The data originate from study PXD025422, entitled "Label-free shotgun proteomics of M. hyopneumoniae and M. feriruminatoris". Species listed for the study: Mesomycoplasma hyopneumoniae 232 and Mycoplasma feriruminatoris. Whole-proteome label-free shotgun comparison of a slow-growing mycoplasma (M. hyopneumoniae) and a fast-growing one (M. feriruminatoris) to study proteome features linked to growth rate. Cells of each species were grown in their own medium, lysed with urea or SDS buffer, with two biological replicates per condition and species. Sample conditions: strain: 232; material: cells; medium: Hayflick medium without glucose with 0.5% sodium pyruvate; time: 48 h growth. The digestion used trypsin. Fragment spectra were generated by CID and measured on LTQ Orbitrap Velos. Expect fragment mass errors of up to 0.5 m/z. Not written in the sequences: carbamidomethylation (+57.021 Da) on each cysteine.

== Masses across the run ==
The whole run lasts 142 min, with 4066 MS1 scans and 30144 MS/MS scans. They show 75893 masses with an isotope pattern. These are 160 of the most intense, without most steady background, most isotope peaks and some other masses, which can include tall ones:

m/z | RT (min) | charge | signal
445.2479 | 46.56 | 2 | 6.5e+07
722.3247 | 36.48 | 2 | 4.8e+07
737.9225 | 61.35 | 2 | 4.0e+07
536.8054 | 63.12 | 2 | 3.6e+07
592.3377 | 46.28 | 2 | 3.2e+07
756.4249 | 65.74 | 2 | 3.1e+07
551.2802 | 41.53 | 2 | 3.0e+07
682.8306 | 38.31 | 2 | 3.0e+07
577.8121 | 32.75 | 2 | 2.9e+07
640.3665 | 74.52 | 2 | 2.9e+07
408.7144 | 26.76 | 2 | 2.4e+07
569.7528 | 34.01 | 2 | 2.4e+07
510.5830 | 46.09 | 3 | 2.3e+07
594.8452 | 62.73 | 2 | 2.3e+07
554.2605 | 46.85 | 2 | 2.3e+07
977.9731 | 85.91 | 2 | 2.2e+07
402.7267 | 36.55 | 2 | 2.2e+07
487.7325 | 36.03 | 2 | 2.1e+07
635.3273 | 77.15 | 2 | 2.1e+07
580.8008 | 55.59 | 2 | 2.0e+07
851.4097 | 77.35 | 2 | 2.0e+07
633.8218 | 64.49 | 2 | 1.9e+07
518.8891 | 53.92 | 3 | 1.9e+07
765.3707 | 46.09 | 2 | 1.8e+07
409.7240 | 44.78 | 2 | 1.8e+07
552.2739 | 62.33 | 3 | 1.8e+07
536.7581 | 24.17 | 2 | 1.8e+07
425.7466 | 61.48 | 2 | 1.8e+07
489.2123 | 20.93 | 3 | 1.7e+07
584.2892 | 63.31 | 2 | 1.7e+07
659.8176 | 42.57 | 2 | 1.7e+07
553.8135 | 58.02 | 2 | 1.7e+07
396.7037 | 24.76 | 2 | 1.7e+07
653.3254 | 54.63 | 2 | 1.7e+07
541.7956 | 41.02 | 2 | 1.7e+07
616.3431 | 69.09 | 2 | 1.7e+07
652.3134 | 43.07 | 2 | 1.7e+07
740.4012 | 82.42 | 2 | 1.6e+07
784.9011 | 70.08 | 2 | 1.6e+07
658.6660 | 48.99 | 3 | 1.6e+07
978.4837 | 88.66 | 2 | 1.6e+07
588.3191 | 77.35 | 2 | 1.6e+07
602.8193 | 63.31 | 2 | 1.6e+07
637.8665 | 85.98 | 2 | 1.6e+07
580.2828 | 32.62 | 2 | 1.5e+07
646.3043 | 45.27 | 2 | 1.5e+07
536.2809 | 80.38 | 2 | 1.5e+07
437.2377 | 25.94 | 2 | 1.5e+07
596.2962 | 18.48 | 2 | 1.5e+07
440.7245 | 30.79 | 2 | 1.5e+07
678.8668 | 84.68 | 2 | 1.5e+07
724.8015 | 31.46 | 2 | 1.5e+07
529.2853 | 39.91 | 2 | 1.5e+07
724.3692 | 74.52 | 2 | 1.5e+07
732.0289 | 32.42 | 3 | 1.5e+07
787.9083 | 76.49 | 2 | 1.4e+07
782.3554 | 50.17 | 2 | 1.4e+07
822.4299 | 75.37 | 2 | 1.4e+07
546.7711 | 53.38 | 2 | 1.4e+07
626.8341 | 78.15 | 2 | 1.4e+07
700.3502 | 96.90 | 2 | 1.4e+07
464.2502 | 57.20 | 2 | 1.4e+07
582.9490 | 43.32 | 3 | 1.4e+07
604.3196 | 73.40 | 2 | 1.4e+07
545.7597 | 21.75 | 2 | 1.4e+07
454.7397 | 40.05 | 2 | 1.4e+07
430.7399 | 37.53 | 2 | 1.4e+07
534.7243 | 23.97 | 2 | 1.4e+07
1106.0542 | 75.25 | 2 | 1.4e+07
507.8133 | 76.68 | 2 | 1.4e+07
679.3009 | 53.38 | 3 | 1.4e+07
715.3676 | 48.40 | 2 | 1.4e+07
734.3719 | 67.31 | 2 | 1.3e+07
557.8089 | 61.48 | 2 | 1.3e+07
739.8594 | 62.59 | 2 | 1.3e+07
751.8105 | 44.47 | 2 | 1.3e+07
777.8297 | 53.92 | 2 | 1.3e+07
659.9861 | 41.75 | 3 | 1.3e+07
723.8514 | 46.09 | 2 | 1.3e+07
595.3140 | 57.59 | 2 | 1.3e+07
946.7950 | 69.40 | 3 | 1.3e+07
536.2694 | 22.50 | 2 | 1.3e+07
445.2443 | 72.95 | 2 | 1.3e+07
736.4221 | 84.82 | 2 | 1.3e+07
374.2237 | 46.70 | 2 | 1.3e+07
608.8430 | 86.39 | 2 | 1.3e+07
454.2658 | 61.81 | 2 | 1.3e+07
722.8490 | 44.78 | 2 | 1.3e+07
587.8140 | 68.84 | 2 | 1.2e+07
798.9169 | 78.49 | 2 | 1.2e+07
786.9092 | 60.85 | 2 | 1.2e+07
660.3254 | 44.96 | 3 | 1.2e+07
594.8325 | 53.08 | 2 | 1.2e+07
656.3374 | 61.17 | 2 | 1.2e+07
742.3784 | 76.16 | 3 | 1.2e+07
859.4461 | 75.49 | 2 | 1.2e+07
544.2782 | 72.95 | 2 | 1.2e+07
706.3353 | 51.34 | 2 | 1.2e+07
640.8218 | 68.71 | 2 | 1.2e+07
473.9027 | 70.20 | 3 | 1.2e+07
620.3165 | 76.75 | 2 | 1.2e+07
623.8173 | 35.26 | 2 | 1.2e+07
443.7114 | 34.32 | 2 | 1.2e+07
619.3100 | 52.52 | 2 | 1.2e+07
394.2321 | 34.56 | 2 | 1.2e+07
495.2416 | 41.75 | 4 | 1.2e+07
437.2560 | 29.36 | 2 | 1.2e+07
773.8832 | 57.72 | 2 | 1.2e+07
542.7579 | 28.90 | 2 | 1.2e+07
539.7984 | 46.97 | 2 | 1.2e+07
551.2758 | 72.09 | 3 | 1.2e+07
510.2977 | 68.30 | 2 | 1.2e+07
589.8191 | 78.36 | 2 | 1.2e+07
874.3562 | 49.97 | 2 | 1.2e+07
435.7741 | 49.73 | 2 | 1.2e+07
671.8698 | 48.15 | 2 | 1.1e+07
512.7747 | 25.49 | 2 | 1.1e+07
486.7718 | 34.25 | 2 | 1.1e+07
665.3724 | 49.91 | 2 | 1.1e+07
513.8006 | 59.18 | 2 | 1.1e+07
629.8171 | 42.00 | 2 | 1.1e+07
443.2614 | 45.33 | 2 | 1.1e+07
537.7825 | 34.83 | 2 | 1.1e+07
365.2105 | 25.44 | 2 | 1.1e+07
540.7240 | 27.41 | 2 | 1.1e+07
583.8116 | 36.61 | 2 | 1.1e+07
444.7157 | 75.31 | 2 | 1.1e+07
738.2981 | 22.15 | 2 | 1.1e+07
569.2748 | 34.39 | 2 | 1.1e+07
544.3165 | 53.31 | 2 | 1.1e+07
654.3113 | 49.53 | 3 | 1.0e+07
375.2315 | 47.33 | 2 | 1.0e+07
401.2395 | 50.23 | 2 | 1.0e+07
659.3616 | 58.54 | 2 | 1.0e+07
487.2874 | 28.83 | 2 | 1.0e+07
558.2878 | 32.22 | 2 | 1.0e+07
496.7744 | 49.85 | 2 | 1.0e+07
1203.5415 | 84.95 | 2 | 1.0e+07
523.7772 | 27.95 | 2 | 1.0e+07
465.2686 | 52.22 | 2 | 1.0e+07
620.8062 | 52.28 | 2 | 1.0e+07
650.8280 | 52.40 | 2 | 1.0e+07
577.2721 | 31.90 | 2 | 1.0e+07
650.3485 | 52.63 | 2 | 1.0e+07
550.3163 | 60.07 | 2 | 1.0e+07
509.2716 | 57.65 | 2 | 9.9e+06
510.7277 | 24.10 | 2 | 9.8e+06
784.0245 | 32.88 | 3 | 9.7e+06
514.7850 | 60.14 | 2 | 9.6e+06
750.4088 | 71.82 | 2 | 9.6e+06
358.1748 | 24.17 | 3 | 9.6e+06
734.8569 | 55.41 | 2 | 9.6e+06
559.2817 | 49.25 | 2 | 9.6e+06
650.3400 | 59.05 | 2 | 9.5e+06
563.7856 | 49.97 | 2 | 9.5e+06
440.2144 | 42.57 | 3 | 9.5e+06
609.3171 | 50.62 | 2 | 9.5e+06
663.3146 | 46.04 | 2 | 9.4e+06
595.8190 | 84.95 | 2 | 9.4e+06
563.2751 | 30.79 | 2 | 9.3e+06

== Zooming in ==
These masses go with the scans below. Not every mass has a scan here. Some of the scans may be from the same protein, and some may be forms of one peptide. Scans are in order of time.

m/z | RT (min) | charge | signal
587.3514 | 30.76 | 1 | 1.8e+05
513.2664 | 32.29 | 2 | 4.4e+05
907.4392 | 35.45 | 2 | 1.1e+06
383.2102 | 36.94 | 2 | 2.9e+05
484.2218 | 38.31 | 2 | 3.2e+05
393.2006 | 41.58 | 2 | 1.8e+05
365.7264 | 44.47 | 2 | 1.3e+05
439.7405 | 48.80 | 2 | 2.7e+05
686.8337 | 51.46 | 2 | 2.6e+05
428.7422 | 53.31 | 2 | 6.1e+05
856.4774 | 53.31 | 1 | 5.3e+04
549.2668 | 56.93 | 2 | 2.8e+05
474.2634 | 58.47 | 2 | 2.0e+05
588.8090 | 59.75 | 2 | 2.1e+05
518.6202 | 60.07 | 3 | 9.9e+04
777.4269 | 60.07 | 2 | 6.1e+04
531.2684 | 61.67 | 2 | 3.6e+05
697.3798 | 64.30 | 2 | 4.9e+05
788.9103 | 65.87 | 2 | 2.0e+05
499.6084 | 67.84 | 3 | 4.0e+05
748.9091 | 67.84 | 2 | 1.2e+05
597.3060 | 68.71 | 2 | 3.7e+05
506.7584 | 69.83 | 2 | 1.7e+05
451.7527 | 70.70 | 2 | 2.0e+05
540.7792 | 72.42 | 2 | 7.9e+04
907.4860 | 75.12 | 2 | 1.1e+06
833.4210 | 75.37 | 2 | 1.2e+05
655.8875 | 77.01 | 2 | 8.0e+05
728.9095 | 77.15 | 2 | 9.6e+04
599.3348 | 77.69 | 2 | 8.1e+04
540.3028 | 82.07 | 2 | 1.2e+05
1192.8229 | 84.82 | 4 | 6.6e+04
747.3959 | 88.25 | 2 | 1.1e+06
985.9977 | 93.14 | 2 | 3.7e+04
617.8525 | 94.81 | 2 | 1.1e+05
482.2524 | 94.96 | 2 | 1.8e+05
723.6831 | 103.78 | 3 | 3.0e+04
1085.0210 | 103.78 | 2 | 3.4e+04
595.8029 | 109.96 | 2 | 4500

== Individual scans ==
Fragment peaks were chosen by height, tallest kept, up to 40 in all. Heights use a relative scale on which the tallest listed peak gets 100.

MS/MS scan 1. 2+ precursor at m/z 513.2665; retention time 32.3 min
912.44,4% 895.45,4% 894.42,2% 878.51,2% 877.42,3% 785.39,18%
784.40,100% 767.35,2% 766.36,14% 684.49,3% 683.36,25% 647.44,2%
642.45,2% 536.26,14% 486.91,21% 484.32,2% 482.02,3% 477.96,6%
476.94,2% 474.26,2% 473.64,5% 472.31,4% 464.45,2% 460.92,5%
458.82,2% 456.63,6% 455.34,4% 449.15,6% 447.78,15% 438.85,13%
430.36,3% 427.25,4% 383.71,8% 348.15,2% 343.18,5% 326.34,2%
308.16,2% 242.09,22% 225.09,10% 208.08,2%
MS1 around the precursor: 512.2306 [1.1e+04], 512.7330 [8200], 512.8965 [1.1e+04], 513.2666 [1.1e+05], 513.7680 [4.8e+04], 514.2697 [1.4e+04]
Possible peptides: {"IQTFSTSNK": 0.99}
Source protein: Ribonuclease 3 (rnc, A0A223MAM7, Mesomycoplasma hyopneumoniae)
Ion assignments: y3 at 348.15 | y4 at 449.15 | y5 at 536.26 | y6 at 683.36 | y7 at 784.40 | y8 at 912.44 | y8^2 at 456.63 | b2 at 242.09 | b3 at 343.18 | y7-H2O at 766.36 | y7-H2O^2 at 383.71 | y8-H2O at 894.42 | y8-NH3 at 895.45 | y8-H2O^2 at 447.78 | b2-NH3 at 225.09 | b4-H2O at 472.31 | y6 M+1 at 684.49 | y7 M+1 at 785.39

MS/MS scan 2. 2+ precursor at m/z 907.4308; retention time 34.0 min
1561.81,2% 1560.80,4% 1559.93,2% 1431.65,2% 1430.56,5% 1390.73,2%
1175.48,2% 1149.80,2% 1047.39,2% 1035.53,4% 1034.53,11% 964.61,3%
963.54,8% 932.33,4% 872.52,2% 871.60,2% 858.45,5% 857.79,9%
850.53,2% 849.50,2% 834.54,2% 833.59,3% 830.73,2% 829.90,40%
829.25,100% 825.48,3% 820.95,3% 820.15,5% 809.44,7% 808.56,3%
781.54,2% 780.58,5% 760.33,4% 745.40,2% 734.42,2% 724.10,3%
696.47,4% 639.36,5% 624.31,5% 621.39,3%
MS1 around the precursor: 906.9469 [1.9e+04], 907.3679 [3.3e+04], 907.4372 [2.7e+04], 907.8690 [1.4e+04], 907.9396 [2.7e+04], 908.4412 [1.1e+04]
Possible peptides: unassigned

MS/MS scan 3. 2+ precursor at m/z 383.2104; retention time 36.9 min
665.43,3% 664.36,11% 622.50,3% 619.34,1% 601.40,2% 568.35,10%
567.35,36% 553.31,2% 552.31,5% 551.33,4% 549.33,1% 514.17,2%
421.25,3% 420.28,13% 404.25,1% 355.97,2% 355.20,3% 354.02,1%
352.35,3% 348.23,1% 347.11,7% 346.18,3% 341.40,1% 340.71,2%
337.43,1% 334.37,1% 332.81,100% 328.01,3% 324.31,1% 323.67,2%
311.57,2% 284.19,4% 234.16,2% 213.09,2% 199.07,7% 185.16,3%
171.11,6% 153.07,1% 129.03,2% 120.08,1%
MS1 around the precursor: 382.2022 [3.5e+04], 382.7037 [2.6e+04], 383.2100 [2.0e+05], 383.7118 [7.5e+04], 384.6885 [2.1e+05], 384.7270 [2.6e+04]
Possible peptides: {"TPFSVSK": 0.99}
Source protein: Histidine--tRNA ligase (hisS, Q601R3, Mesomycoplasma hyopneumoniae)
Ion assignments: y2 at 234.16 | y4 at 420.28 | y5 at 567.35 | y5^2 at 284.19 | y6 at 664.36 | y6^2 at 332.81 | b2 at 199.07 | b3 at 346.18 | a2 at 171.11 | y4 M+1 at 421.25 | y5 M+1 at 568.35 | y6 M+1 at 665.43

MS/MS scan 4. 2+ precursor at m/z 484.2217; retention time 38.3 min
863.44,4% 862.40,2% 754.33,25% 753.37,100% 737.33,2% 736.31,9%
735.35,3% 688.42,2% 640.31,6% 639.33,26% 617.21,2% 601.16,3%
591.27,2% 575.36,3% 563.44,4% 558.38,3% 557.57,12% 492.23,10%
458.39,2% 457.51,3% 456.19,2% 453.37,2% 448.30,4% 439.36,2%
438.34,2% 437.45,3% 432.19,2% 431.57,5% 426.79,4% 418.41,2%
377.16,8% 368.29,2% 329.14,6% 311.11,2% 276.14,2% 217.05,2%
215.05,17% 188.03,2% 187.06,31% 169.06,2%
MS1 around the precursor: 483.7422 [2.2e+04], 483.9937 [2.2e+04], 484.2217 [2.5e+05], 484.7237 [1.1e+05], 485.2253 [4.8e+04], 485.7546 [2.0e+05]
Possible peptides: {"DVNFDTEK": 0.99}
Source protein: Ribonuclease 3 (rnc, A0A223MAM7, Mesomycoplasma hyopneumoniae)
Ion assignments: y2 at 276.14 | y3 at 377.16 | y4 at 492.23 | y5 at 639.33 | y6 at 753.37 | y7^2 at 426.79 | b2 at 215.05 | b3 at 329.14 | b5 at 591.27 | y6-H2O at 735.35 | y6-NH3 at 736.31 | b3-H2O at 311.11 | a2 at 187.06 | a4 at 448.30 | y5 M+1 at 640.31 | y6-NH3 M+1 at 737.33 | y6 M+1 at 754.33

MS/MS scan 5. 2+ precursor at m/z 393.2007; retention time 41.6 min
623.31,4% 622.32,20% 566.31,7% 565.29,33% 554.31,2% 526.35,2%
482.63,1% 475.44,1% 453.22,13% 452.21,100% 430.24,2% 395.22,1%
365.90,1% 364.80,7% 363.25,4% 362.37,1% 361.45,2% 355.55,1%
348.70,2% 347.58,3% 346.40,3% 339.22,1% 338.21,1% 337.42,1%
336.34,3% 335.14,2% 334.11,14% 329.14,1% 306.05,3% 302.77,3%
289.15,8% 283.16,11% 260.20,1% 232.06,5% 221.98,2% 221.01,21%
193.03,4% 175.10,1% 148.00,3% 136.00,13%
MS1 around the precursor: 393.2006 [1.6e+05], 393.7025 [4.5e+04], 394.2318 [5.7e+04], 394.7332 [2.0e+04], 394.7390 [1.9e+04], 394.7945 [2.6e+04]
Possible peptides: {"YGIGYGR": 0.95}
Source protein: Ribonuclease 3 (rnc, A0A223MAM7, Mesomycoplasma hyopneumoniae)
Ion assignments: y2 at 232.06 | y4 at 452.21 | y5 at 565.29 | y5^2 at 283.16 | y6 at 622.32 | b2 at 221.01 | b3 at 334.11 | b5 at 554.31 | a2 at 193.03 | a4 at 363.25 | y4 M+1 at 453.22 | y5 M+1 at 566.31 | y6 M+1 at 623.31

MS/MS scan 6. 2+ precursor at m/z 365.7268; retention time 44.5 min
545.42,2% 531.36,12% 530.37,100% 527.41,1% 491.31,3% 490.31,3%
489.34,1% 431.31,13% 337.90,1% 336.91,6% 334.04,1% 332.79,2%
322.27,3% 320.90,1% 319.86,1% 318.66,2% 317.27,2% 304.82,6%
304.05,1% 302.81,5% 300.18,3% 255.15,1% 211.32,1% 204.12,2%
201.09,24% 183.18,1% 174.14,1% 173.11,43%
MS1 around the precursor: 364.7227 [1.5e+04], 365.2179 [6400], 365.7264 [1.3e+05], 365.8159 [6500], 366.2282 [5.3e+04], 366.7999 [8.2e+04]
Possible peptides: {"SLVNIGK": 0.99}
Source protein: Large ribosomal subunit protein uL2 (rplB, Q601L2, Mesomycoplasma hyopneumoniae)
Ion assignments: y4 at 431.31 | y5 at 530.37 | y6^2 at 322.27 | b2 at 201.09 | a2 at 173.11 | y5 M+1 at 531.36

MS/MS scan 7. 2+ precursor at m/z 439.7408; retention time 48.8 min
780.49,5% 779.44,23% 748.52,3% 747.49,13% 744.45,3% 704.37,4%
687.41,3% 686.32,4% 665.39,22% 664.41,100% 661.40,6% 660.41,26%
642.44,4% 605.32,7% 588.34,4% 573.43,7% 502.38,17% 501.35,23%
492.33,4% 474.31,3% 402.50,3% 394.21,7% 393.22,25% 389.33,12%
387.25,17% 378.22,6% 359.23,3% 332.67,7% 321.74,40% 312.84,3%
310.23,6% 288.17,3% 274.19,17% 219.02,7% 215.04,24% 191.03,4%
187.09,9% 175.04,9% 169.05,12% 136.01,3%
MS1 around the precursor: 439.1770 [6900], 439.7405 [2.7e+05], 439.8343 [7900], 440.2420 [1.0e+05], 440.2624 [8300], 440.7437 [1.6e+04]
Possible peptides: {"VDYNLVR": 0.99}
Source protein: Histidine--tRNA ligase (hisS, Q601R3, Mesomycoplasma hyopneumoniae)
Ion assignments: y1 at 175.04 | y2 at 274.19 | y3 at 387.25 | y4 at 501.35 | y5 at 664.41 | y6 at 779.44 | b2 at 215.04 | b3 at 378.22 | b4 at 492.33 | b5 at 605.32 | b6 at 704.37 | b4-H2O at 474.31 | b5-NH3 at 588.34 | b6-H2O at 686.32 | a2 at 187.09 | immonium Y at 136.01 | y5 M+1 at 665.39 | y6 M+1 at 780.49

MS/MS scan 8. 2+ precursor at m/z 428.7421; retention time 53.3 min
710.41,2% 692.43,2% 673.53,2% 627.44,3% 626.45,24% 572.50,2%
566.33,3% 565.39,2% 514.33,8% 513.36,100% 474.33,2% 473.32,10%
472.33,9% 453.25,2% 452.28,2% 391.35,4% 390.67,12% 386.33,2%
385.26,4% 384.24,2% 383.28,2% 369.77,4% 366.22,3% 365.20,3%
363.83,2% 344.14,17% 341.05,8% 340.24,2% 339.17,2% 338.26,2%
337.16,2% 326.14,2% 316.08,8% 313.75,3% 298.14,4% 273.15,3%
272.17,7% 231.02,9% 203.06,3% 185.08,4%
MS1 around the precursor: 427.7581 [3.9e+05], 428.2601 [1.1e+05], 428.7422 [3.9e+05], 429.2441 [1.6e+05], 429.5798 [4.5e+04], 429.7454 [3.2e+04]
Possible peptides: {"DDIPGIVK": 0.90}
Source protein: Large ribosomal subunit protein uL2 (rplB, Q601L2, Mesomycoplasma hyopneumoniae)
Ion assignments: y5 at 513.36 | y6 at 626.45 | y6^2 at 313.75 | b2 at 231.02 | b3 at 344.14 | b7 at 710.41 | b3-H2O at 326.14 | a2 at 203.06 | a3 at 316.08 | y5 M+1 at 514.33 | y6 M+1 at 627.44

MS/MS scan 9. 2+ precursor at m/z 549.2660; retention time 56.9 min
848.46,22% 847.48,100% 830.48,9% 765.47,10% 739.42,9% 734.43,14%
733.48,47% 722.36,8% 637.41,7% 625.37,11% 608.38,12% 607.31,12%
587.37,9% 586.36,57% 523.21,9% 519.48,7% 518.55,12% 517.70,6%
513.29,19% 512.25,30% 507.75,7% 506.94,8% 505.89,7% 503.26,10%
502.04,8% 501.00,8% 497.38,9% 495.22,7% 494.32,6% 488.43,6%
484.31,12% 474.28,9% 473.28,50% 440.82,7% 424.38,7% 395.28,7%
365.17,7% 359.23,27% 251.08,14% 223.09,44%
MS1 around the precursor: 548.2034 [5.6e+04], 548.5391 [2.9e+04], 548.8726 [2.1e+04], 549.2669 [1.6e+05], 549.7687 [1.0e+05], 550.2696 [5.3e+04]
Possible peptides: {"SYNFINPDK": 0.99}
Source protein: Ribonuclease 3 (rnc, A0A223MAM7, Mesomycoplasma hyopneumoniae)
Ion assignments: y3 at 359.23 | y4 at 473.28 | y5 at 586.36 | y6 at 733.48 | y7 at 847.48 | y7^2 at 424.38 | y8^2 at 505.89 | b2 at 251.08 | b3 at 365.17 | b4 at 512.25 | b5 at 625.37 | b6 at 739.42 | y7-NH3 at 830.48 | b4-H2O at 494.32 | b4-NH3 at 495.22 | b5-H2O at 607.31 | b6-NH3 at 722.36 | a2 at 223.09 | y4 M+1 at 474.28 | y5 M+1 at 587.37 | y6 M+1 at 734.43 | y7 M+1 at 848.46

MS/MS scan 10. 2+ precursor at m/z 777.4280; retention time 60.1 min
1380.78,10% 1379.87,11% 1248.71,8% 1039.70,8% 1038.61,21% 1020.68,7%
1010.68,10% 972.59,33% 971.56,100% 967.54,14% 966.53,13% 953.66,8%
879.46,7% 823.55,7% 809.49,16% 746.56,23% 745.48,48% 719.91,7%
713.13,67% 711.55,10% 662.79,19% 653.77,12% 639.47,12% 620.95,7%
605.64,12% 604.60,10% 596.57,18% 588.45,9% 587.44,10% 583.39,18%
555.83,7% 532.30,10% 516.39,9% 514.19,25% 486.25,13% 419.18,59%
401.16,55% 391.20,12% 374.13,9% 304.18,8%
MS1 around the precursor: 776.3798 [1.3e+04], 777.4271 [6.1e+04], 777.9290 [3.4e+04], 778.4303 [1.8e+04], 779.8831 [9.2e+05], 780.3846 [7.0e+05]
Possible peptides: {"ELALRPEGTAPIMR": 0.99}
Source protein: Histidine--tRNA ligase (hisS, Q601R3, Mesomycoplasma hyopneumoniae)
Ion assignments: y3 at 419.18 | y4 at 516.39 | y5 at 587.44 | y7 at 745.48 | y9 at 971.56 | y9^2 at 486.25 | y11^2 at 620.95 | y13^2 at 713.13 | b5 at 583.39 | b7 at 809.49 | b9 at 967.54 | b10 at 1038.61 | b12 at 1248.71 | b13 at 1379.87 | y3-H2O at 401.16 | y9-H2O at 953.66 | b10-H2O at 1020.68 | y7 M+1 at 746.56 | y9 M+1 at 972.59 | b10 M+1 at 1039.70 | b13 M+1 at 1380.78

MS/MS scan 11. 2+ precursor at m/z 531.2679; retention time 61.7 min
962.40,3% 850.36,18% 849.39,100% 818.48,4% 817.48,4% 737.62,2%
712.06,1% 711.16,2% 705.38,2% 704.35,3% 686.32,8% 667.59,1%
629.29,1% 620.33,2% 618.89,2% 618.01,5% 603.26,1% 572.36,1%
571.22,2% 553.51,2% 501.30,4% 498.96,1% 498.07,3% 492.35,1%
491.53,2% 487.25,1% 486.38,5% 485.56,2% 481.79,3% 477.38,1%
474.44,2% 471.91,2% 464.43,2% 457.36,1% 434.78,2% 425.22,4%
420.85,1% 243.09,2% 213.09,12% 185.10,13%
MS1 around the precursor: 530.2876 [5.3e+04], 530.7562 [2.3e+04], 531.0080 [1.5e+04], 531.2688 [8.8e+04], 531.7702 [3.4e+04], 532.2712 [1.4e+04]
Possible peptides: {"VIYDNFYK": 0.90}
Source protein: Ribonuclease 3 (rnc, A0A223MAM7, Mesomycoplasma hyopneumoniae)
Ion assignments: y4 at 571.22 | y5 at 686.32 | y6 at 849.39 | y6^2 at 425.22 | y7 at 962.40 | y7^2 at 481.79 | b2 at 213.09 | a2 at 185.10 | y6 M+1 at 850.36

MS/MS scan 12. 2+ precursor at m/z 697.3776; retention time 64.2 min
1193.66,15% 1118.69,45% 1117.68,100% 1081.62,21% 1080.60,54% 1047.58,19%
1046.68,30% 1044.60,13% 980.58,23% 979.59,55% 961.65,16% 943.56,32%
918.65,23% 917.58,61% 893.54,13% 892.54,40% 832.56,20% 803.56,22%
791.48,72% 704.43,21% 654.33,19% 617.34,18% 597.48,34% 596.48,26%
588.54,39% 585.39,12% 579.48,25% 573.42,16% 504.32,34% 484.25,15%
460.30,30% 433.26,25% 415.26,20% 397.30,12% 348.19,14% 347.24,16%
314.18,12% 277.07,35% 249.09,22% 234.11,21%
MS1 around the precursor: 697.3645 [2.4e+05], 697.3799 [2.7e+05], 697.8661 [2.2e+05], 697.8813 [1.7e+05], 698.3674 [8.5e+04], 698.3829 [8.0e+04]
Possible peptides: {"SLLTSTSSLANATK": 0.99}
Source protein: Ribonuclease 3 (rnc, A0A223MAM7, Mesomycoplasma hyopneumoniae)
Ion assignments: y4 at 433.26 | y5 at 504.32 | y6 at 617.34 | y7 at 704.43 | y8 at 791.48 | y9 at 892.54 | y10 at 979.59 | y11 at 1080.60 | y12 at 1193.66 | y12^2 at 597.48 | b3 at 314.18 | b4 at 415.26 | b10 at 961.65 | y12-H2O^2 at 588.54 | b4-H2O at 397.30 | b5-H2O at 484.25 | b6-H2O at 585.39 | b10-H2O at 943.56 | y9 M+1 at 893.54 | y10 M+1 at 980.58 | y11 M+1 at 1081.62

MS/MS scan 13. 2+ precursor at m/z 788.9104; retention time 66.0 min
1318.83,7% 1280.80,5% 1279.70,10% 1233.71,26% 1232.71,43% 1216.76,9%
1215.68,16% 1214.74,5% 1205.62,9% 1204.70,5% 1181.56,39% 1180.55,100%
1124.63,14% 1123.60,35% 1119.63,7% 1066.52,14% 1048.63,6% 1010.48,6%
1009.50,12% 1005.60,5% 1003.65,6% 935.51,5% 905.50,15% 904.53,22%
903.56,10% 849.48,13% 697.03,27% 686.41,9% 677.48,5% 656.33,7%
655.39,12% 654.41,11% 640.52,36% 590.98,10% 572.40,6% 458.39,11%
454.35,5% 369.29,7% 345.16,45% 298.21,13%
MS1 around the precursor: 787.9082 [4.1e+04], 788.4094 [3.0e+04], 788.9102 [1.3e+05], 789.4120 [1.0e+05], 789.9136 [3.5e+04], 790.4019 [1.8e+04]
Possible peptides: {"LALVGGGCYNNLPTK": 0.99}
Source protein: Histidine--tRNA ligase (hisS, Q601R3, Mesomycoplasma hyopneumoniae)
Ion assignments: y3 at 345.16 | y4 at 458.39 | y5 at 572.40 | y6 at 686.41 | y7 at 849.48 | y8 at 1009.50 | y9 at 1066.52 | y10 at 1123.60 | y11 at 1180.55 | y11^2 at 590.98 | y12 at 1279.70 | y12^2 at 640.52 | y13^2 at 697.03 | b3 at 298.21 | b5 at 454.35 | b10 at 1005.60 | b11 at 1119.63 | b12 at 1232.71 | y9-H2O at 1048.63 | b12-H2O at 1214.74 | b12-NH3 at 1215.68 | a4 at 369.29 | a12 at 1204.70 | y8 M+1 at 1010.48 | y10 M+1 at 1124.63 | y11 M+1 at 1181.56 | b12-NH3 M+1 at 1216.76 | b12 M+1 at 1233.71 | y12 M+1 at 1280.80

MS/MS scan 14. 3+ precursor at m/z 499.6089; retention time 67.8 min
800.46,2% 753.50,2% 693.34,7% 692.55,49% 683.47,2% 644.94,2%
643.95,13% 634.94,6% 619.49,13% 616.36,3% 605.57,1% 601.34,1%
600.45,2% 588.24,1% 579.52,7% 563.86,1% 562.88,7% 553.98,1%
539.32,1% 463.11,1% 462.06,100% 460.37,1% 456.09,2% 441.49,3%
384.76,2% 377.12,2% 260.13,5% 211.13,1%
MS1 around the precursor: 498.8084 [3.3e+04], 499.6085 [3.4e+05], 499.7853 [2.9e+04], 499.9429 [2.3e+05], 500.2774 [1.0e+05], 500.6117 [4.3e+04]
Possible peptides: {"IPEGTFVHNIELK": 0.99}
Source protein: Large ribosomal subunit protein uL2 (rplB, Q601L2, Mesomycoplasma hyopneumoniae)
Ion assignments: y2 at 260.13 | y5 at 616.36 | y10^2 at 579.52 | y11^2 at 643.95 | y12^2 at 692.55 | y12^3 at 462.06 | b8^2 at 441.49 | b11^2 at 619.49 | y11-H2O^2 at 634.94 | y12-H2O^2 at 683.47

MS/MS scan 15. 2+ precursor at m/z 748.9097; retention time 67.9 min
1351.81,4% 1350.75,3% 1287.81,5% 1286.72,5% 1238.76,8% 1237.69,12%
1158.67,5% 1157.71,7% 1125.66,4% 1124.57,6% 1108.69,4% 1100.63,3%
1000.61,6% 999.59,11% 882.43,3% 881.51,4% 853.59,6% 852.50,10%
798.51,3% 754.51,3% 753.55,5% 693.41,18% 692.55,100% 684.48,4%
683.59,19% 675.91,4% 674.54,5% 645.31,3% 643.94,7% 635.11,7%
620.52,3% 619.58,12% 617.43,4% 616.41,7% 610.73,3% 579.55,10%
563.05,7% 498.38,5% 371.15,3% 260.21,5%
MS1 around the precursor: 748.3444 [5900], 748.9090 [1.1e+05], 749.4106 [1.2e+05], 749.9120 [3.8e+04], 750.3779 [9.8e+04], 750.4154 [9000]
The same neutral mass as scan 14, in a different charge state and at about the same time. Shared peaks include that scan's b11^2, y2, y5, y10^2, y11^2 and y12^2.
Possible peptides: {"IPEGTFVHNIELK": 0.99}
Source protein: Large ribosomal subunit protein uL2 (rplB, Q601L2, Mesomycoplasma hyopneumoniae)
Ion assignments: y2 at 260.21 | y5 at 616.41 | y6 at 753.55 | y7 at 852.50 | y8 at 999.59 | y9 at 1100.63 | y10 at 1157.71 | y10^2 at 579.55 | y11 at 1286.72 | y11^2 at 643.94 | y12^2 at 692.55 | b5 at 498.38 | b6 at 645.31 | b8 at 881.51 | b10 at 1108.69 | b11 at 1237.69 | b11^2 at 619.58 | b12 at 1350.75 | b12^2 at 675.91 | y12-H2O^2 at 683.59 | y6 M+1 at 754.51 | y8 M+1 at 1000.61 | y10 M+1 at 1158.67 | b11 M+1 at 1238.76 | y11 M+1 at 1287.81 | b12 M+1 at 1351.81

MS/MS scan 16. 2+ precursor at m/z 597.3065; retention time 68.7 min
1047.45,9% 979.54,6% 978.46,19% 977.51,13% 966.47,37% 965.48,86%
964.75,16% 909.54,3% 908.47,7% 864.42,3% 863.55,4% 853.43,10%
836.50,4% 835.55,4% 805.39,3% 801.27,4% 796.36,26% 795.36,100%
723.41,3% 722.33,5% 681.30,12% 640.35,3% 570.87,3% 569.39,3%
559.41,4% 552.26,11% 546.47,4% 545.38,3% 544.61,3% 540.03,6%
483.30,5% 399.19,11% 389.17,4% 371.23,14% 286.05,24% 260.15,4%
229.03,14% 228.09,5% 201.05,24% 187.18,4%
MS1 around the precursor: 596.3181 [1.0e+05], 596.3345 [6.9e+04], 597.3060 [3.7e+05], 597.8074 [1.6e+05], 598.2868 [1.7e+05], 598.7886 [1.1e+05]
Possible peptides: {"DLGINEYEIK": 0.50, "DLGINEYELK": 0.50}
The sequence fits with Ile and with Leu.
Source protein: Histidine--tRNA ligase (hisS, Q601R3, Mesomycoplasma hyopneumoniae)
Ion assignments for the first candidate: y2 at 260.15 | y3 at 389.17 | y4 at 552.26 | y5 at 681.30 | y6 at 795.36 | y7 at 908.47 | y8 at 965.48 | y8^2 at 483.30 | b2 at 229.03 | b3 at 286.05 | b4 at 399.19 | b7 at 805.39 | b9 at 1047.45 | a2 at 201.05 | a4 or y3-H2O at 371.23 | y6 M+1 at 796.36 | y7 M+1 at 909.54 | y8 M+1 at 966.47

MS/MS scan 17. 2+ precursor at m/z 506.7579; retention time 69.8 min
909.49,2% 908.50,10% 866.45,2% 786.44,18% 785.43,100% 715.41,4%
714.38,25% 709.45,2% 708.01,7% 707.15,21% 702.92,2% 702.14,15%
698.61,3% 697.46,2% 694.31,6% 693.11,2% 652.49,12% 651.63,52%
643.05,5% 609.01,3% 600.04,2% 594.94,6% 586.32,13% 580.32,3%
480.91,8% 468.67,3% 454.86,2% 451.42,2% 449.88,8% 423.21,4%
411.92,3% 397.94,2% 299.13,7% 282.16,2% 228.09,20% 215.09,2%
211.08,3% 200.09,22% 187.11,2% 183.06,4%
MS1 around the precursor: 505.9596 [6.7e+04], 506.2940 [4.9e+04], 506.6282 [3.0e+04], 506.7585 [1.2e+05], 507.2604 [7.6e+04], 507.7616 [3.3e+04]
Possible peptides: {"NLAQYFEK": 0.99}
Source protein: Histidine--tRNA ligase (hisS, Q601R3, Mesomycoplasma hyopneumoniae)
Ion assignments: y3 at 423.21 | y4 at 586.32 | y5 at 714.38 | y6 at 785.43 | y7^2 at 449.88 | b2 at 228.09 | b3 at 299.13 | b7 at 866.45 | b2-NH3 at 211.08 | b3-NH3 at 282.16 | a2 at 200.09 | a6 at 709.45 | y5 M+1 at 715.41 | y6 M+1 at 786.44

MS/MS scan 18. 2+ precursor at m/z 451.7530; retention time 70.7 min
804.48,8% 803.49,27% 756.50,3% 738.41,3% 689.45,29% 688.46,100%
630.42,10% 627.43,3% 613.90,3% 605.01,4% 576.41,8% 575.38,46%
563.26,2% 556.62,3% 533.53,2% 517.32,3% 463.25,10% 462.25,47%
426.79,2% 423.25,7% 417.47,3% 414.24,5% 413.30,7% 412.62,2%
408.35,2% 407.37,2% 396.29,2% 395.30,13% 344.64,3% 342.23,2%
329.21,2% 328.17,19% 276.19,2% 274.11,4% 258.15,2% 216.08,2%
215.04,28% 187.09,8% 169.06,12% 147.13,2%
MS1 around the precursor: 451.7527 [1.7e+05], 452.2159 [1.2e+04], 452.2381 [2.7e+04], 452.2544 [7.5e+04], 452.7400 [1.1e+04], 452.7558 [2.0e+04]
Possible peptides: {"VDLIWEK": 0.99}
Source protein: Ribonuclease 3 (rnc, A0A223MAM7, Mesomycoplasma hyopneumoniae)
Ion assignments: y1 at 147.13 | y2 at 276.19 | y3 at 462.25 | y4 at 575.38 | y5 at 688.46 | y6 at 803.49 | b2 at 215.04 | b3 at 328.17 | b5 at 627.43 | b6 at 756.50 | y2-H2O at 258.15 | b4-H2O at 423.25 | b6-H2O at 738.41 | a2 at 187.09 | a4 at 413.30 | y3 M+1 at 463.25 | y4 M+1 at 576.41 | y5 M+1 at 689.45 | y6 M+1 at 804.48

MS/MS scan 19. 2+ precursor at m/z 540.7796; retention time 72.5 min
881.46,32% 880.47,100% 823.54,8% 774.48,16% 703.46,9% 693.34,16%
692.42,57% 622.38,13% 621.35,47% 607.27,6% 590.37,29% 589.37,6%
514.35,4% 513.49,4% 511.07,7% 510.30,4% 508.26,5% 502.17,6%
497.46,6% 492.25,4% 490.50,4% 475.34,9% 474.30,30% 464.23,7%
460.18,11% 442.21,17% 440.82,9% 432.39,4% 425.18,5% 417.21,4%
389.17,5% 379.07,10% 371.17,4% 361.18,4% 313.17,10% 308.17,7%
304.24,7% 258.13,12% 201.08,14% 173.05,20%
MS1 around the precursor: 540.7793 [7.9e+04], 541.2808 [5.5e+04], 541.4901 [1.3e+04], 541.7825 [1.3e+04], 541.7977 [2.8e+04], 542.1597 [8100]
Possible peptides: {"SIGMAFGIER": 0.99}
Source protein: Histidine--tRNA ligase (hisS, Q601R3, Mesomycoplasma hyopneumoniae)
Ion assignments: y2 at 304.24 | y3 at 417.21 | y4 at 474.30 | y5 at 621.35 | y6 at 692.42 | y7 at 823.54 | y8 at 880.47 | y8^2 at 440.82 | y9^2 at 497.46 | b2 at 201.08 | b3 at 258.13 | b4 at 389.17 | b5 at 460.18 | b6 at 607.27 | b4-H2O at 371.17 | b5-H2O at 442.21 | b6-H2O at 589.37 | a2 at 173.05 | a4 at 361.18 | y4 M+1 at 475.34 | y5 M+1 at 622.38 | y6 M+1 at 693.34 | y8 M+1 at 881.46

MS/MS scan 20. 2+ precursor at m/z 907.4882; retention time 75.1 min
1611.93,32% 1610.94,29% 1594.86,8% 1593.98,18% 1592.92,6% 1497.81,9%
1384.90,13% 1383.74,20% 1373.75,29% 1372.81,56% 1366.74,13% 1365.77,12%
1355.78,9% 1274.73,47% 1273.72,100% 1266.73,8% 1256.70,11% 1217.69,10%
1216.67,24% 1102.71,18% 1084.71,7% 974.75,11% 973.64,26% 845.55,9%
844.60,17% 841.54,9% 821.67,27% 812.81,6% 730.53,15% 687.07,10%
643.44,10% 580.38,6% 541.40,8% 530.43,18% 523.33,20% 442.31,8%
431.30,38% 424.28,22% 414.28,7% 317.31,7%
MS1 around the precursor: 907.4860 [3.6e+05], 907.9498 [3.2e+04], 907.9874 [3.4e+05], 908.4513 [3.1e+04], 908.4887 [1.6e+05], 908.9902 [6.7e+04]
Possible peptides: {"ATIGVVGNEENSLVNIGK": 0.99}
Source protein: Large ribosomal subunit protein uL2 (rplB, Q601L2, Mesomycoplasma hyopneumoniae)
Ion assignments: y3 at 317.31 | y4 at 431.30 | y5 at 530.43 | y6 at 643.44 | y7 at 730.53 | y8 at 844.60 | y9 at 973.64 | y10 at 1102.71 | y11 at 1216.67 | y12 at 1273.72 | y13 at 1372.81 | y13^2 at 687.07 | y16^2 at 821.67 | b5 at 442.31 | b6 at 541.40 | b9 at 841.54 | b14 at 1383.74 | b15 at 1497.81 | b16 at 1610.94 | y16-H2O^2 at 812.81 | b5-H2O at 424.28 | b6-H2O at 523.33 | b7-H2O at 580.38 | b13-H2O at 1266.73 | b14-H2O at 1365.77 | b14-NH3 at 1366.74 | b16-H2O at 1592.92 | b16-NH3 at 1593.98 | y12-NH3 or a13 at 1256.70 | y13-NH3 or a14 at 1355.78 | y8 M+1 at 845.55 | y9 M+1 at 974.75 | y11 M+1 at 1217.69 | y12 M+1 at 1274.73 | y13 M+1 at 1373.75 | b14 M+1 at 1384.90 | b16-NH3 M+1 at 1594.86 | b16 M+1 at 1611.93

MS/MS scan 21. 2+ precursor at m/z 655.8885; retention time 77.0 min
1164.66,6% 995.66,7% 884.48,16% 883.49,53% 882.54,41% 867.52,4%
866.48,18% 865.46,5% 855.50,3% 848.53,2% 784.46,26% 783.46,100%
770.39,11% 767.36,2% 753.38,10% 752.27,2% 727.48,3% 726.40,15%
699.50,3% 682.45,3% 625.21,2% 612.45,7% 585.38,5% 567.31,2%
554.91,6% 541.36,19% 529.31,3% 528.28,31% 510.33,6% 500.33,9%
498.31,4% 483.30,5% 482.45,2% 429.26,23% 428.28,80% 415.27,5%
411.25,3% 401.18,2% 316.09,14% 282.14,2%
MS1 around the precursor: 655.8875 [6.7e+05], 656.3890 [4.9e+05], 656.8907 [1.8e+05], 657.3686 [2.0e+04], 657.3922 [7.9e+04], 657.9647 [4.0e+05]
Possible peptides: {"SDILVGNALPLAK": 0.99}
Source protein: Large ribosomal subunit protein uL2 (rplB, Q601L2, Mesomycoplasma hyopneumoniae)
Ion assignments: y4 at 428.28 | y5 at 541.36 | y6 at 612.45 | y7 at 726.40 | y8 at 783.46 | y9 at 882.54 | y10 at 995.66 | y10^2 at 498.31 | y11^2 at 554.91 | b3 at 316.09 | b4 at 429.26 | b5 at 528.28 | b6 at 585.38 | b7 at 699.50 | b8 at 770.39 | b9 at 883.49 | b12 at 1164.66 | b5-H2O at 510.33 | b6-H2O at 567.31 | b7-NH3 at 682.45 | b8-NH3 at 753.38 | b9-NH3 at 866.48 | a4 at 401.18 | a5 at 500.33 | a9 at 855.50 | b5 M+1 at 529.31 | y7 M+1 at 727.48 | y8 M+1 at 784.46 | b9-NH3 M+1 at 867.52 | b9 M+1 at 884.48

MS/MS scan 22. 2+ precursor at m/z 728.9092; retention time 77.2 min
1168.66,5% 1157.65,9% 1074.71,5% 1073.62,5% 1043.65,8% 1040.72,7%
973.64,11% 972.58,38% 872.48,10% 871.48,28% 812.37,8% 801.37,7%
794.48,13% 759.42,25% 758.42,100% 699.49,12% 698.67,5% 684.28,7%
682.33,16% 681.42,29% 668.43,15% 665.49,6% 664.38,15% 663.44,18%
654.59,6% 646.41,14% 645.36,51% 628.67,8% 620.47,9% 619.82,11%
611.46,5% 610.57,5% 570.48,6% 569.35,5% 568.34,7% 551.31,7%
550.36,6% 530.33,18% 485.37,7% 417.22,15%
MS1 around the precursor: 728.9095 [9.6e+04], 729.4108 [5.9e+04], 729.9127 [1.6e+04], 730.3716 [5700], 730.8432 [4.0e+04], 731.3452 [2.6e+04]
Possible peptides: {"SIVNATIIDIQNR": 0.99}
Source protein: Foramidopyrimidine DNA glycosylase (fpg, Q5ZZW2, Mesomycoplasma hyopneumoniae)
Ion assignments: y3 at 417.22 | y4 at 530.33 | y5 at 645.36 | y6 at 758.42 | y7 at 871.48 | y8 at 972.58 | y9 at 1043.65 | y10 at 1157.65 | b5 at 485.37 | b7 at 699.49 | b8 at 812.37 | b10 at 1040.72 | b11 at 1168.66 | y10-H2O^2 at 570.48 | y11-H2O^2 at 619.82 | b6-H2O at 568.34 | b7-H2O at 681.42 | b8-H2O at 794.48 | y5 M+1 at 646.41 | b7-H2O M+1 at 682.33 | y6 M+1 at 759.42 | y7 M+1 at 872.48 | y8 M+1 at 973.64

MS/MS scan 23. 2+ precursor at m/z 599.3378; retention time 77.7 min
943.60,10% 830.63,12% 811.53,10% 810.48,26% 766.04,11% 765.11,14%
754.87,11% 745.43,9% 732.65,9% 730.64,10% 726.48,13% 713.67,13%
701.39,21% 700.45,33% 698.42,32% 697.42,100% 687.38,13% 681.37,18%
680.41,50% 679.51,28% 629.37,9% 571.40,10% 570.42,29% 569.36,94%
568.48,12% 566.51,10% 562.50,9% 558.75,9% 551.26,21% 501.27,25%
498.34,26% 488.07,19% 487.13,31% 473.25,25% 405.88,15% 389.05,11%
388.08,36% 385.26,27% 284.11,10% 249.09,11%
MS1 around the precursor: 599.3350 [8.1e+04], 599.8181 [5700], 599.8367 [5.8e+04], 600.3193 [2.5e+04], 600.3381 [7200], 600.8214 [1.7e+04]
Possible peptides: {"(pyro)-QIYIQALTHK": 0.99}
Source protein: Ribonuclease 3 (rnc, A0A223MAM7, Mesomycoplasma hyopneumoniae)
Ion assignments: y2 at 284.11 | y3 at 385.26 | y4 at 498.34 | y5 at 569.36 | y6 at 697.42 | y7 at 810.48 | y7^2 at 405.88 | y8^2 at 487.13 | b3 at 388.08 | b4 at 501.27 | b5 at 629.37 | b6 at 700.45 | y6-NH3 at 680.41 | a4 at 473.25 | b3 M+1 at 389.05 | y5 M+1 at 570.42 | y6-NH3 M+1 at 681.37 | y6 M+1 at 698.42 | y7 M+1 at 811.53

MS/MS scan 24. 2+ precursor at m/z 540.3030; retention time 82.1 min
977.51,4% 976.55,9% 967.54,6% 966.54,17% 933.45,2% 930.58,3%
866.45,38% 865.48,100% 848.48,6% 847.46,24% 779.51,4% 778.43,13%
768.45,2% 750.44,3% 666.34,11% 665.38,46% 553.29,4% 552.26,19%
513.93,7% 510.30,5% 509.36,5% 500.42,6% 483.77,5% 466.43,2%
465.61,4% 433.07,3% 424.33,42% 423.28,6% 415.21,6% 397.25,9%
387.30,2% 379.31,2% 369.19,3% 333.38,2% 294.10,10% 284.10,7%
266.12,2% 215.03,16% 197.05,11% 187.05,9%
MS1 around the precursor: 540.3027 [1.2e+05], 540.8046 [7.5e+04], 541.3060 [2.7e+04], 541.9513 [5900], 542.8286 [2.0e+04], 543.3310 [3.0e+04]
Possible peptides: {"ITSILEEFK": 0.99}
Source protein: Histidine--tRNA ligase (hisS, Q601R3, Mesomycoplasma hyopneumoniae)
Ion assignments: y2 at 294.10 | y3 at 423.28 | y4 at 552.26 | y5 at 665.38 | y5^2 at 333.38 | y6 at 778.43 | y7 at 865.48 | y8 at 966.54 | y8^2 at 483.77 | b2 at 215.03 | b4 at 415.21 | b8 at 933.45 | y7-H2O at 847.46 | y7-H2O^2 at 424.33 | b2-H2O at 197.05 | b3-H2O at 284.10 | b4-H2O at 397.25 | b7-H2O at 768.45 | a2 at 187.05 | a4 at 387.30 | a5 at 500.42 | y4 M+1 at 553.29 | y5 M+1 at 666.34 | y6 M+1 at 779.51 | y7 M+1 at 866.45 | y8 M+1 at 967.54

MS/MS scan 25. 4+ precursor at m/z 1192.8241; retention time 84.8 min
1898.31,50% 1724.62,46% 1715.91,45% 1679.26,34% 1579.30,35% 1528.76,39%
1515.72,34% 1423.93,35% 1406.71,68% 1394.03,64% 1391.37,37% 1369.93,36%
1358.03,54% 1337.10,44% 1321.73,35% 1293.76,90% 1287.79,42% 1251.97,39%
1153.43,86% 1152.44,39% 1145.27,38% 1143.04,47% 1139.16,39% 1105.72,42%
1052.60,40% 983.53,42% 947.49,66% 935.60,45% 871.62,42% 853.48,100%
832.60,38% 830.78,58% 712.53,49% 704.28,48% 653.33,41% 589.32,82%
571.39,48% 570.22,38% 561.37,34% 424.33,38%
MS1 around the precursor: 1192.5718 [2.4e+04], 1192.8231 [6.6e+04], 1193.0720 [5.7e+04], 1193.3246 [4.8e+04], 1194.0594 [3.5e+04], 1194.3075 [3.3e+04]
Possible peptides: not identified

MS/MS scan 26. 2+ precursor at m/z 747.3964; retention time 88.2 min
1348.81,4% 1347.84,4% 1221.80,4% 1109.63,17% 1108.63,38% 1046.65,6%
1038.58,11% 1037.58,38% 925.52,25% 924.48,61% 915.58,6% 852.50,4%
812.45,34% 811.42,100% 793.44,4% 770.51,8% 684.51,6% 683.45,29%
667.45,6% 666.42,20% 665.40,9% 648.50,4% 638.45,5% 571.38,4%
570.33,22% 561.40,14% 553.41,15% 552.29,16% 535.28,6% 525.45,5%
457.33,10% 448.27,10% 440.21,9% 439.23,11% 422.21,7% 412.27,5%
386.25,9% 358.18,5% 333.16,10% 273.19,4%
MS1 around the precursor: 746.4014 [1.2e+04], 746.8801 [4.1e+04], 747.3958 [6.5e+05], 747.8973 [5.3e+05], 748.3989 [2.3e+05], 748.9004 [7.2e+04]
Possible peptides: {"SANIALISYIDGEK": 0.99}
Source protein: Large ribosomal subunit protein uL2 (rplB, Q601L2, Mesomycoplasma hyopneumoniae)
Ion assignments: y3 at 333.16 | y4 at 448.27 | y5 at 561.40 | y7 at 811.42 | y8 at 924.48 | y9 at 1037.58 | y10 at 1108.63 | y11 at 1221.80 | b3 at 273.19 | b4 at 386.25 | b5 at 457.33 | b6 at 570.33 | b7 at 683.45 | b8 at 770.51 | b10 at 1046.65 | b13 at 1347.84 | y7-H2O at 793.44 | b5-H2O at 439.23 | b6-H2O at 552.29 | b7-H2O at 665.40 | b7-NH3 at 666.42 | b9-H2O at 915.58 | a4 at 358.18 | b6 M+1 at 571.38 | b7-NH3 M+1 at 667.45 | b7 M+1 at 684.51 | y7 M+1 at 812.45 | y8 M+1 at 925.52 | y9 M+1 at 1038.58 | y10 M+1 at 1109.63 | b13 M+1 at 1348.81

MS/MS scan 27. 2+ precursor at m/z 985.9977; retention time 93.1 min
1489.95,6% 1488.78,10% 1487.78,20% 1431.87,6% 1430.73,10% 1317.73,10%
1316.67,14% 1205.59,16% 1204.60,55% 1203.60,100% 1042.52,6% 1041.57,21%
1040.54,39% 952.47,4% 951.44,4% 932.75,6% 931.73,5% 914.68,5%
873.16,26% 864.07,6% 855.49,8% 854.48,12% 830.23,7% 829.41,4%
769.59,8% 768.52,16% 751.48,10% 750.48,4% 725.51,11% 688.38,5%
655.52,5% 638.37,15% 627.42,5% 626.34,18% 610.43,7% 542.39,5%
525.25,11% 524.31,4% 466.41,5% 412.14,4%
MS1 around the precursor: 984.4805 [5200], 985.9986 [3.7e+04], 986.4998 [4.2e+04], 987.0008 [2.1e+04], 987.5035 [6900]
Possible peptides: {"IISGLGNIYADEVCFATK": 0.99}
Source protein: Foramidopyrimidine DNA glycosylase (fpg, Q5ZZW2, Mesomycoplasma hyopneumoniae)
Ion assignments: y5 at 626.34 | y6 at 725.51 | y7 at 854.48 | y9 at 1040.54 | y10 at 1203.60 | y11 at 1316.67 | y12 at 1430.73 | y13 at 1487.78 | y15^2 at 829.41 | y16^2 at 873.16 | b7 at 655.52 | b8 at 768.52 | b9 at 931.73 | y8-H2O at 951.44 | y16-H2O^2 at 864.07 | b7-NH3 at 638.37 | b8-H2O at 750.48 | b8-NH3 at 751.48 | b9-NH3 at 914.68 | b8 M+1 at 769.59 | y7 M+1 at 855.49 | y9 M+1 at 1041.57 | y10 M+1 at 1204.60 | y11 M+1 at 1317.73 | y12 M+1 at 1431.87

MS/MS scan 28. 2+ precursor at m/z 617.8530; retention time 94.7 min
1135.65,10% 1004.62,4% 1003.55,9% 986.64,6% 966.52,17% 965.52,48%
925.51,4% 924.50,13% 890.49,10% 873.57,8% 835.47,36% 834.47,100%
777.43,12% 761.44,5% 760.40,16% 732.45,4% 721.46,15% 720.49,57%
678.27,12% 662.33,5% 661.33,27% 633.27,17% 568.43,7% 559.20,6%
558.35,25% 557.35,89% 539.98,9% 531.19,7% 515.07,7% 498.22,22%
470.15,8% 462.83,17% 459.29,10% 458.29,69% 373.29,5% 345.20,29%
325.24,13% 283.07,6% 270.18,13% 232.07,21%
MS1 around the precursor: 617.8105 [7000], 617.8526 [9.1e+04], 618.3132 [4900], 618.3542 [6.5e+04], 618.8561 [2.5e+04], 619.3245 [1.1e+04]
Possible peptides: {"VGLMNYVLLGR": 0.99}
Source protein: Ribonuclease 3 (rnc, A0A223MAM7, Mesomycoplasma hyopneumoniae)
Ion assignments: y2 at 232.07 | y3 at 345.20 | y4 at 458.29 | y5 at 557.35 | y6 at 720.49 | y7 at 834.47 | y8 at 965.52 | y9^2 at 539.98 | y10 at 1135.65 | y10^2 at 568.43 | b3 at 270.18 | b6 at 678.27 | b7 at 777.43 | b8 at 890.49 | b9 at 1003.55 | b5-NH3 at 498.22 | b6-NH3 at 661.33 | b7-NH3 at 760.40 | b9-NH3 at 986.64 | a4 at 373.29 | y4 M+1 at 459.29 | y5 M+1 at 558.35 | b6-NH3 M+1 at 662.33 | y6 M+1 at 721.46 | b7-NH3 M+1 at 761.44 | y7 M+1 at 835.47 | y8 M+1 at 966.52 | b9 M+1 at 1004.62

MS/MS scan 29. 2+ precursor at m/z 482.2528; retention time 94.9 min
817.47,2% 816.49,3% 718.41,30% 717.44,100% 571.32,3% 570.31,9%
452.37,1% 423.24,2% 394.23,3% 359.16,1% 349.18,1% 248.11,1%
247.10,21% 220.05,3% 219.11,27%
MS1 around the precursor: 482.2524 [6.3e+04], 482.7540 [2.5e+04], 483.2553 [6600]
Possible peptides: {"FVFFFEK": 0.99}
Source protein: Histidine--tRNA ligase (hisS, Q601R3, Mesomycoplasma hyopneumoniae)
Ion assignments: y3 at 423.24 | y4 at 570.31 | y5 at 717.44 | y6 at 816.49 | b2 at 247.10 | b3 at 394.23 | a2 at 219.11 | y4 M+1 at 571.32 | y5 M+1 at 718.41

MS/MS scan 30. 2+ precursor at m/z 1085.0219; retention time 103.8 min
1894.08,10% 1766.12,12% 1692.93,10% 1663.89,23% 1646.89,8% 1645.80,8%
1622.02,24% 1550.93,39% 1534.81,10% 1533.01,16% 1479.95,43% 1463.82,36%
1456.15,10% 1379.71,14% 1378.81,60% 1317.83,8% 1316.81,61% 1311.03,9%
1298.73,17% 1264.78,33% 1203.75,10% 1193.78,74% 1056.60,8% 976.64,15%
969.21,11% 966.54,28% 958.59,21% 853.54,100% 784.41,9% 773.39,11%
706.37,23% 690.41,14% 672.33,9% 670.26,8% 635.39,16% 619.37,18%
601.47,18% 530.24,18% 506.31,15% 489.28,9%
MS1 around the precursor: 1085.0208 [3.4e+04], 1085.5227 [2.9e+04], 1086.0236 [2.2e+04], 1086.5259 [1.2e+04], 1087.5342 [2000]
Possible peptides: {"EAEFAAATNALNIFAETEEK": 0.99}
Source protein: Ribonuclease 3 (rnc, A0A223MAM7, Mesomycoplasma hyopneumoniae)
Ion assignments: y4 at 506.31 | y5 at 635.39 | y6 at 706.37 | y7 at 853.54 | y8 at 966.54 | y10 at 1193.78 | y11 at 1264.78 | y12 at 1378.81 | y13 at 1479.95 | y14 at 1550.93 | y15 at 1622.02 | y16 at 1692.93 | b6 at 619.37 | b7 at 690.41 | b10 at 976.64 | b12 at 1203.75 | b13 at 1316.81 | b14 at 1463.82 | b15 at 1534.81 | b16 at 1663.89 | b18 at 1894.08 | y4-NH3 at 489.28 | b5-H2O at 530.24 | b6-H2O at 601.47 | b7-H2O at 672.33 | b8-H2O at 773.39 | b10-H2O at 958.59 | b13-H2O at 1298.73 | b16-H2O at 1645.80 | b13 M+1 at 1317.83 | y12 M+1 at 1379.71

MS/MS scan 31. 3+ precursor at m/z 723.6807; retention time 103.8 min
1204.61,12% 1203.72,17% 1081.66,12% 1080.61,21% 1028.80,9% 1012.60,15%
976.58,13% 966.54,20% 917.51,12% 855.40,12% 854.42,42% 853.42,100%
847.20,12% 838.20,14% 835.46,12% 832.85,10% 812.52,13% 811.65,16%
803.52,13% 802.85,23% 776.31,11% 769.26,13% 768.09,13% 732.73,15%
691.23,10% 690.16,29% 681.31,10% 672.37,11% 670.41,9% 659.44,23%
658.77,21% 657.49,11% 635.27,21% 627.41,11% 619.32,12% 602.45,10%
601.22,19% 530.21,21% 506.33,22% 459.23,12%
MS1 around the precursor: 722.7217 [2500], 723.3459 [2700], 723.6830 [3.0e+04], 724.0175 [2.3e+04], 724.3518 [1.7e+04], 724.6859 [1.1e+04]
The same neutral mass as scan 30, in a different charge state and at about the same time. The peaks in common include that scan's b6, b12, y4, y5, y7 and y8.
Possible peptides: {"EAEFAAATNALNIFAETEEK": 0.99}
Source protein: Ribonuclease 3 (rnc, A0A223MAM7, Mesomycoplasma hyopneumoniae)
Ion assignments: y4 at 506.33 | y5 at 635.27 | y7 at 853.42 | y8 at 966.54 | y9 at 1080.61 | y12^2 at 690.16 | y15^2 at 811.65 | y16^2 at 847.20 | b6 at 619.32 | b12 at 1203.72 | b14^2 at 732.73 | b15^2 at 768.09 | y7-H2O at 835.46 | b4-H2O at 459.23 | b7-H2O at 672.37 | y7 M+1 at 854.42 | y9 M+1 at 1081.66 | b12 M+1 at 1204.61

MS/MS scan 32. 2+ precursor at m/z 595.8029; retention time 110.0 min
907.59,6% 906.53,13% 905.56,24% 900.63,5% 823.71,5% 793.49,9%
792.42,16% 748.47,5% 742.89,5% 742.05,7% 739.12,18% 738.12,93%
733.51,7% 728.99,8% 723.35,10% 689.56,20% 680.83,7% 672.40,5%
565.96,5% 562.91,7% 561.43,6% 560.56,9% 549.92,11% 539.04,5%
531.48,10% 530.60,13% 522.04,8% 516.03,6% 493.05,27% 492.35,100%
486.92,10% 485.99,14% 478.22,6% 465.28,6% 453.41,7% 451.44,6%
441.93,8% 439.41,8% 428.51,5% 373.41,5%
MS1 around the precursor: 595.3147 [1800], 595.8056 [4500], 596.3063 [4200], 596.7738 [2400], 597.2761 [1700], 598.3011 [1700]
Possible peptides: unassigned

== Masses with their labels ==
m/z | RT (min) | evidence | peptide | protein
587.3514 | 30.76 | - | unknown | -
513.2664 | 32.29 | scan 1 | IQTFSTSNK | rnc
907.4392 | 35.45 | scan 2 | unknown | -
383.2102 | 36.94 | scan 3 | TPFSVSK | hisS
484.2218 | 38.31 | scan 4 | DVNFDTEK | rnc
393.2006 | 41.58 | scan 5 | YGIGYGR | rnc
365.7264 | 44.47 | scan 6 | SLVNIGK | rplB
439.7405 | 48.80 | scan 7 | VDYNLVR | hisS
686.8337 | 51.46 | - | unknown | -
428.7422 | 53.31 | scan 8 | DDIPGIVK | rplB
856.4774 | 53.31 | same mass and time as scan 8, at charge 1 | DDIPGIVK | rplB
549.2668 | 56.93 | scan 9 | SYNFINPDK | rnc
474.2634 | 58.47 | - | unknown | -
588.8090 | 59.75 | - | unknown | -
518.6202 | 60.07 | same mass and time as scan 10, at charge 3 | ELALRPEGTAPIMR | hisS
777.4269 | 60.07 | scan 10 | ELALRPEGTAPIMR | hisS
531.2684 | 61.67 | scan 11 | VIYDNFYK | rnc
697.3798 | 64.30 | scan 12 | SLLTSTSSLANATK | rnc
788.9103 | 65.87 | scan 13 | LALVGGGCYNNLPTK | hisS
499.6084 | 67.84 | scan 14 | IPEGTFVHNIELK | rplB
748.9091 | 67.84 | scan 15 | IPEGTFVHNIELK | rplB
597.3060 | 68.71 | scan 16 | DLGINEYEIK (I or L uncertain) | hisS
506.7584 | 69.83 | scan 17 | NLAQYFEK | hisS
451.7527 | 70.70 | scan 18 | VDLIWEK | rnc
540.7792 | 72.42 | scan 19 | SIGMAFGIER | hisS
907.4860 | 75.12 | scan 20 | ATIGVVGNEENSLVNIGK | rplB
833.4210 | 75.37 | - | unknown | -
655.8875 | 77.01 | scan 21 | SDILVGNALPLAK | rplB
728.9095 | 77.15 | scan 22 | SIVNATIIDIQNR | fpg
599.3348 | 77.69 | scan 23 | (pyro)-QIYIQALTHK | rnc
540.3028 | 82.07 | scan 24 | ITSILEEFK | hisS
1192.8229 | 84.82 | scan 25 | unknown | -
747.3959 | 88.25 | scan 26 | SANIALISYIDGEK | rplB
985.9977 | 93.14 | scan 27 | IISGLGNIYADEVCFATK | fpg
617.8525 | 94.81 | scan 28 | VGLMNYVLLGR | rnc
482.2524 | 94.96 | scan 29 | FVFFFEK | hisS
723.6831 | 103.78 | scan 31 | EAEFAAATNALNIFAETEEK | rnc
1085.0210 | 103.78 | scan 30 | EAEFAAATNALNIFAETEEK | rnc
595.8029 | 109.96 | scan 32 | unknown | -

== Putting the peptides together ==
- Scans 1, 4, 5, 9, 11, 12, 18, 23, 28, 30 and 31: 10 peptides of Ribonuclease 3 (rnc, A0A223MAM7, Mesomycoplasma hyopneumoniae). These scans cover residues 22-40, 61-68, 78-91, 93-103, 146-153, 166-174, 189-195, 198-204 and 208-227 of its 227 residues.
- Scans 3, 7, 10, 13, 16, 17, 19, 24 and 29: 9 peptides of Histidine--tRNA ligase (hisS, Q601R3, Mesomycoplasma hyopneumoniae). These scans cover residues 77-90, 156-165, 181-188, 241-249, 254-260, 283-297, 305-314, 364-370 and 382-388 of its 428 residues.
- Scans 6, 8, 14, 15, 20, 21 and 26: 6 peptides of Large ribosomal subunit protein uL2 (rplB, Q601L2, Mesomycoplasma hyopneumoniae). These scans cover residues 73-80, 89-102, 123-148 and 193-210 of its 282 residues.
- Scans 22 and 27: 2 peptides of Foramidopyrimidine DNA glycosylase (fpg, Q5ZZW2, Mesomycoplasma hyopneumoniae). These scans cover residues 45-57 and 165-182 of its 275 residues.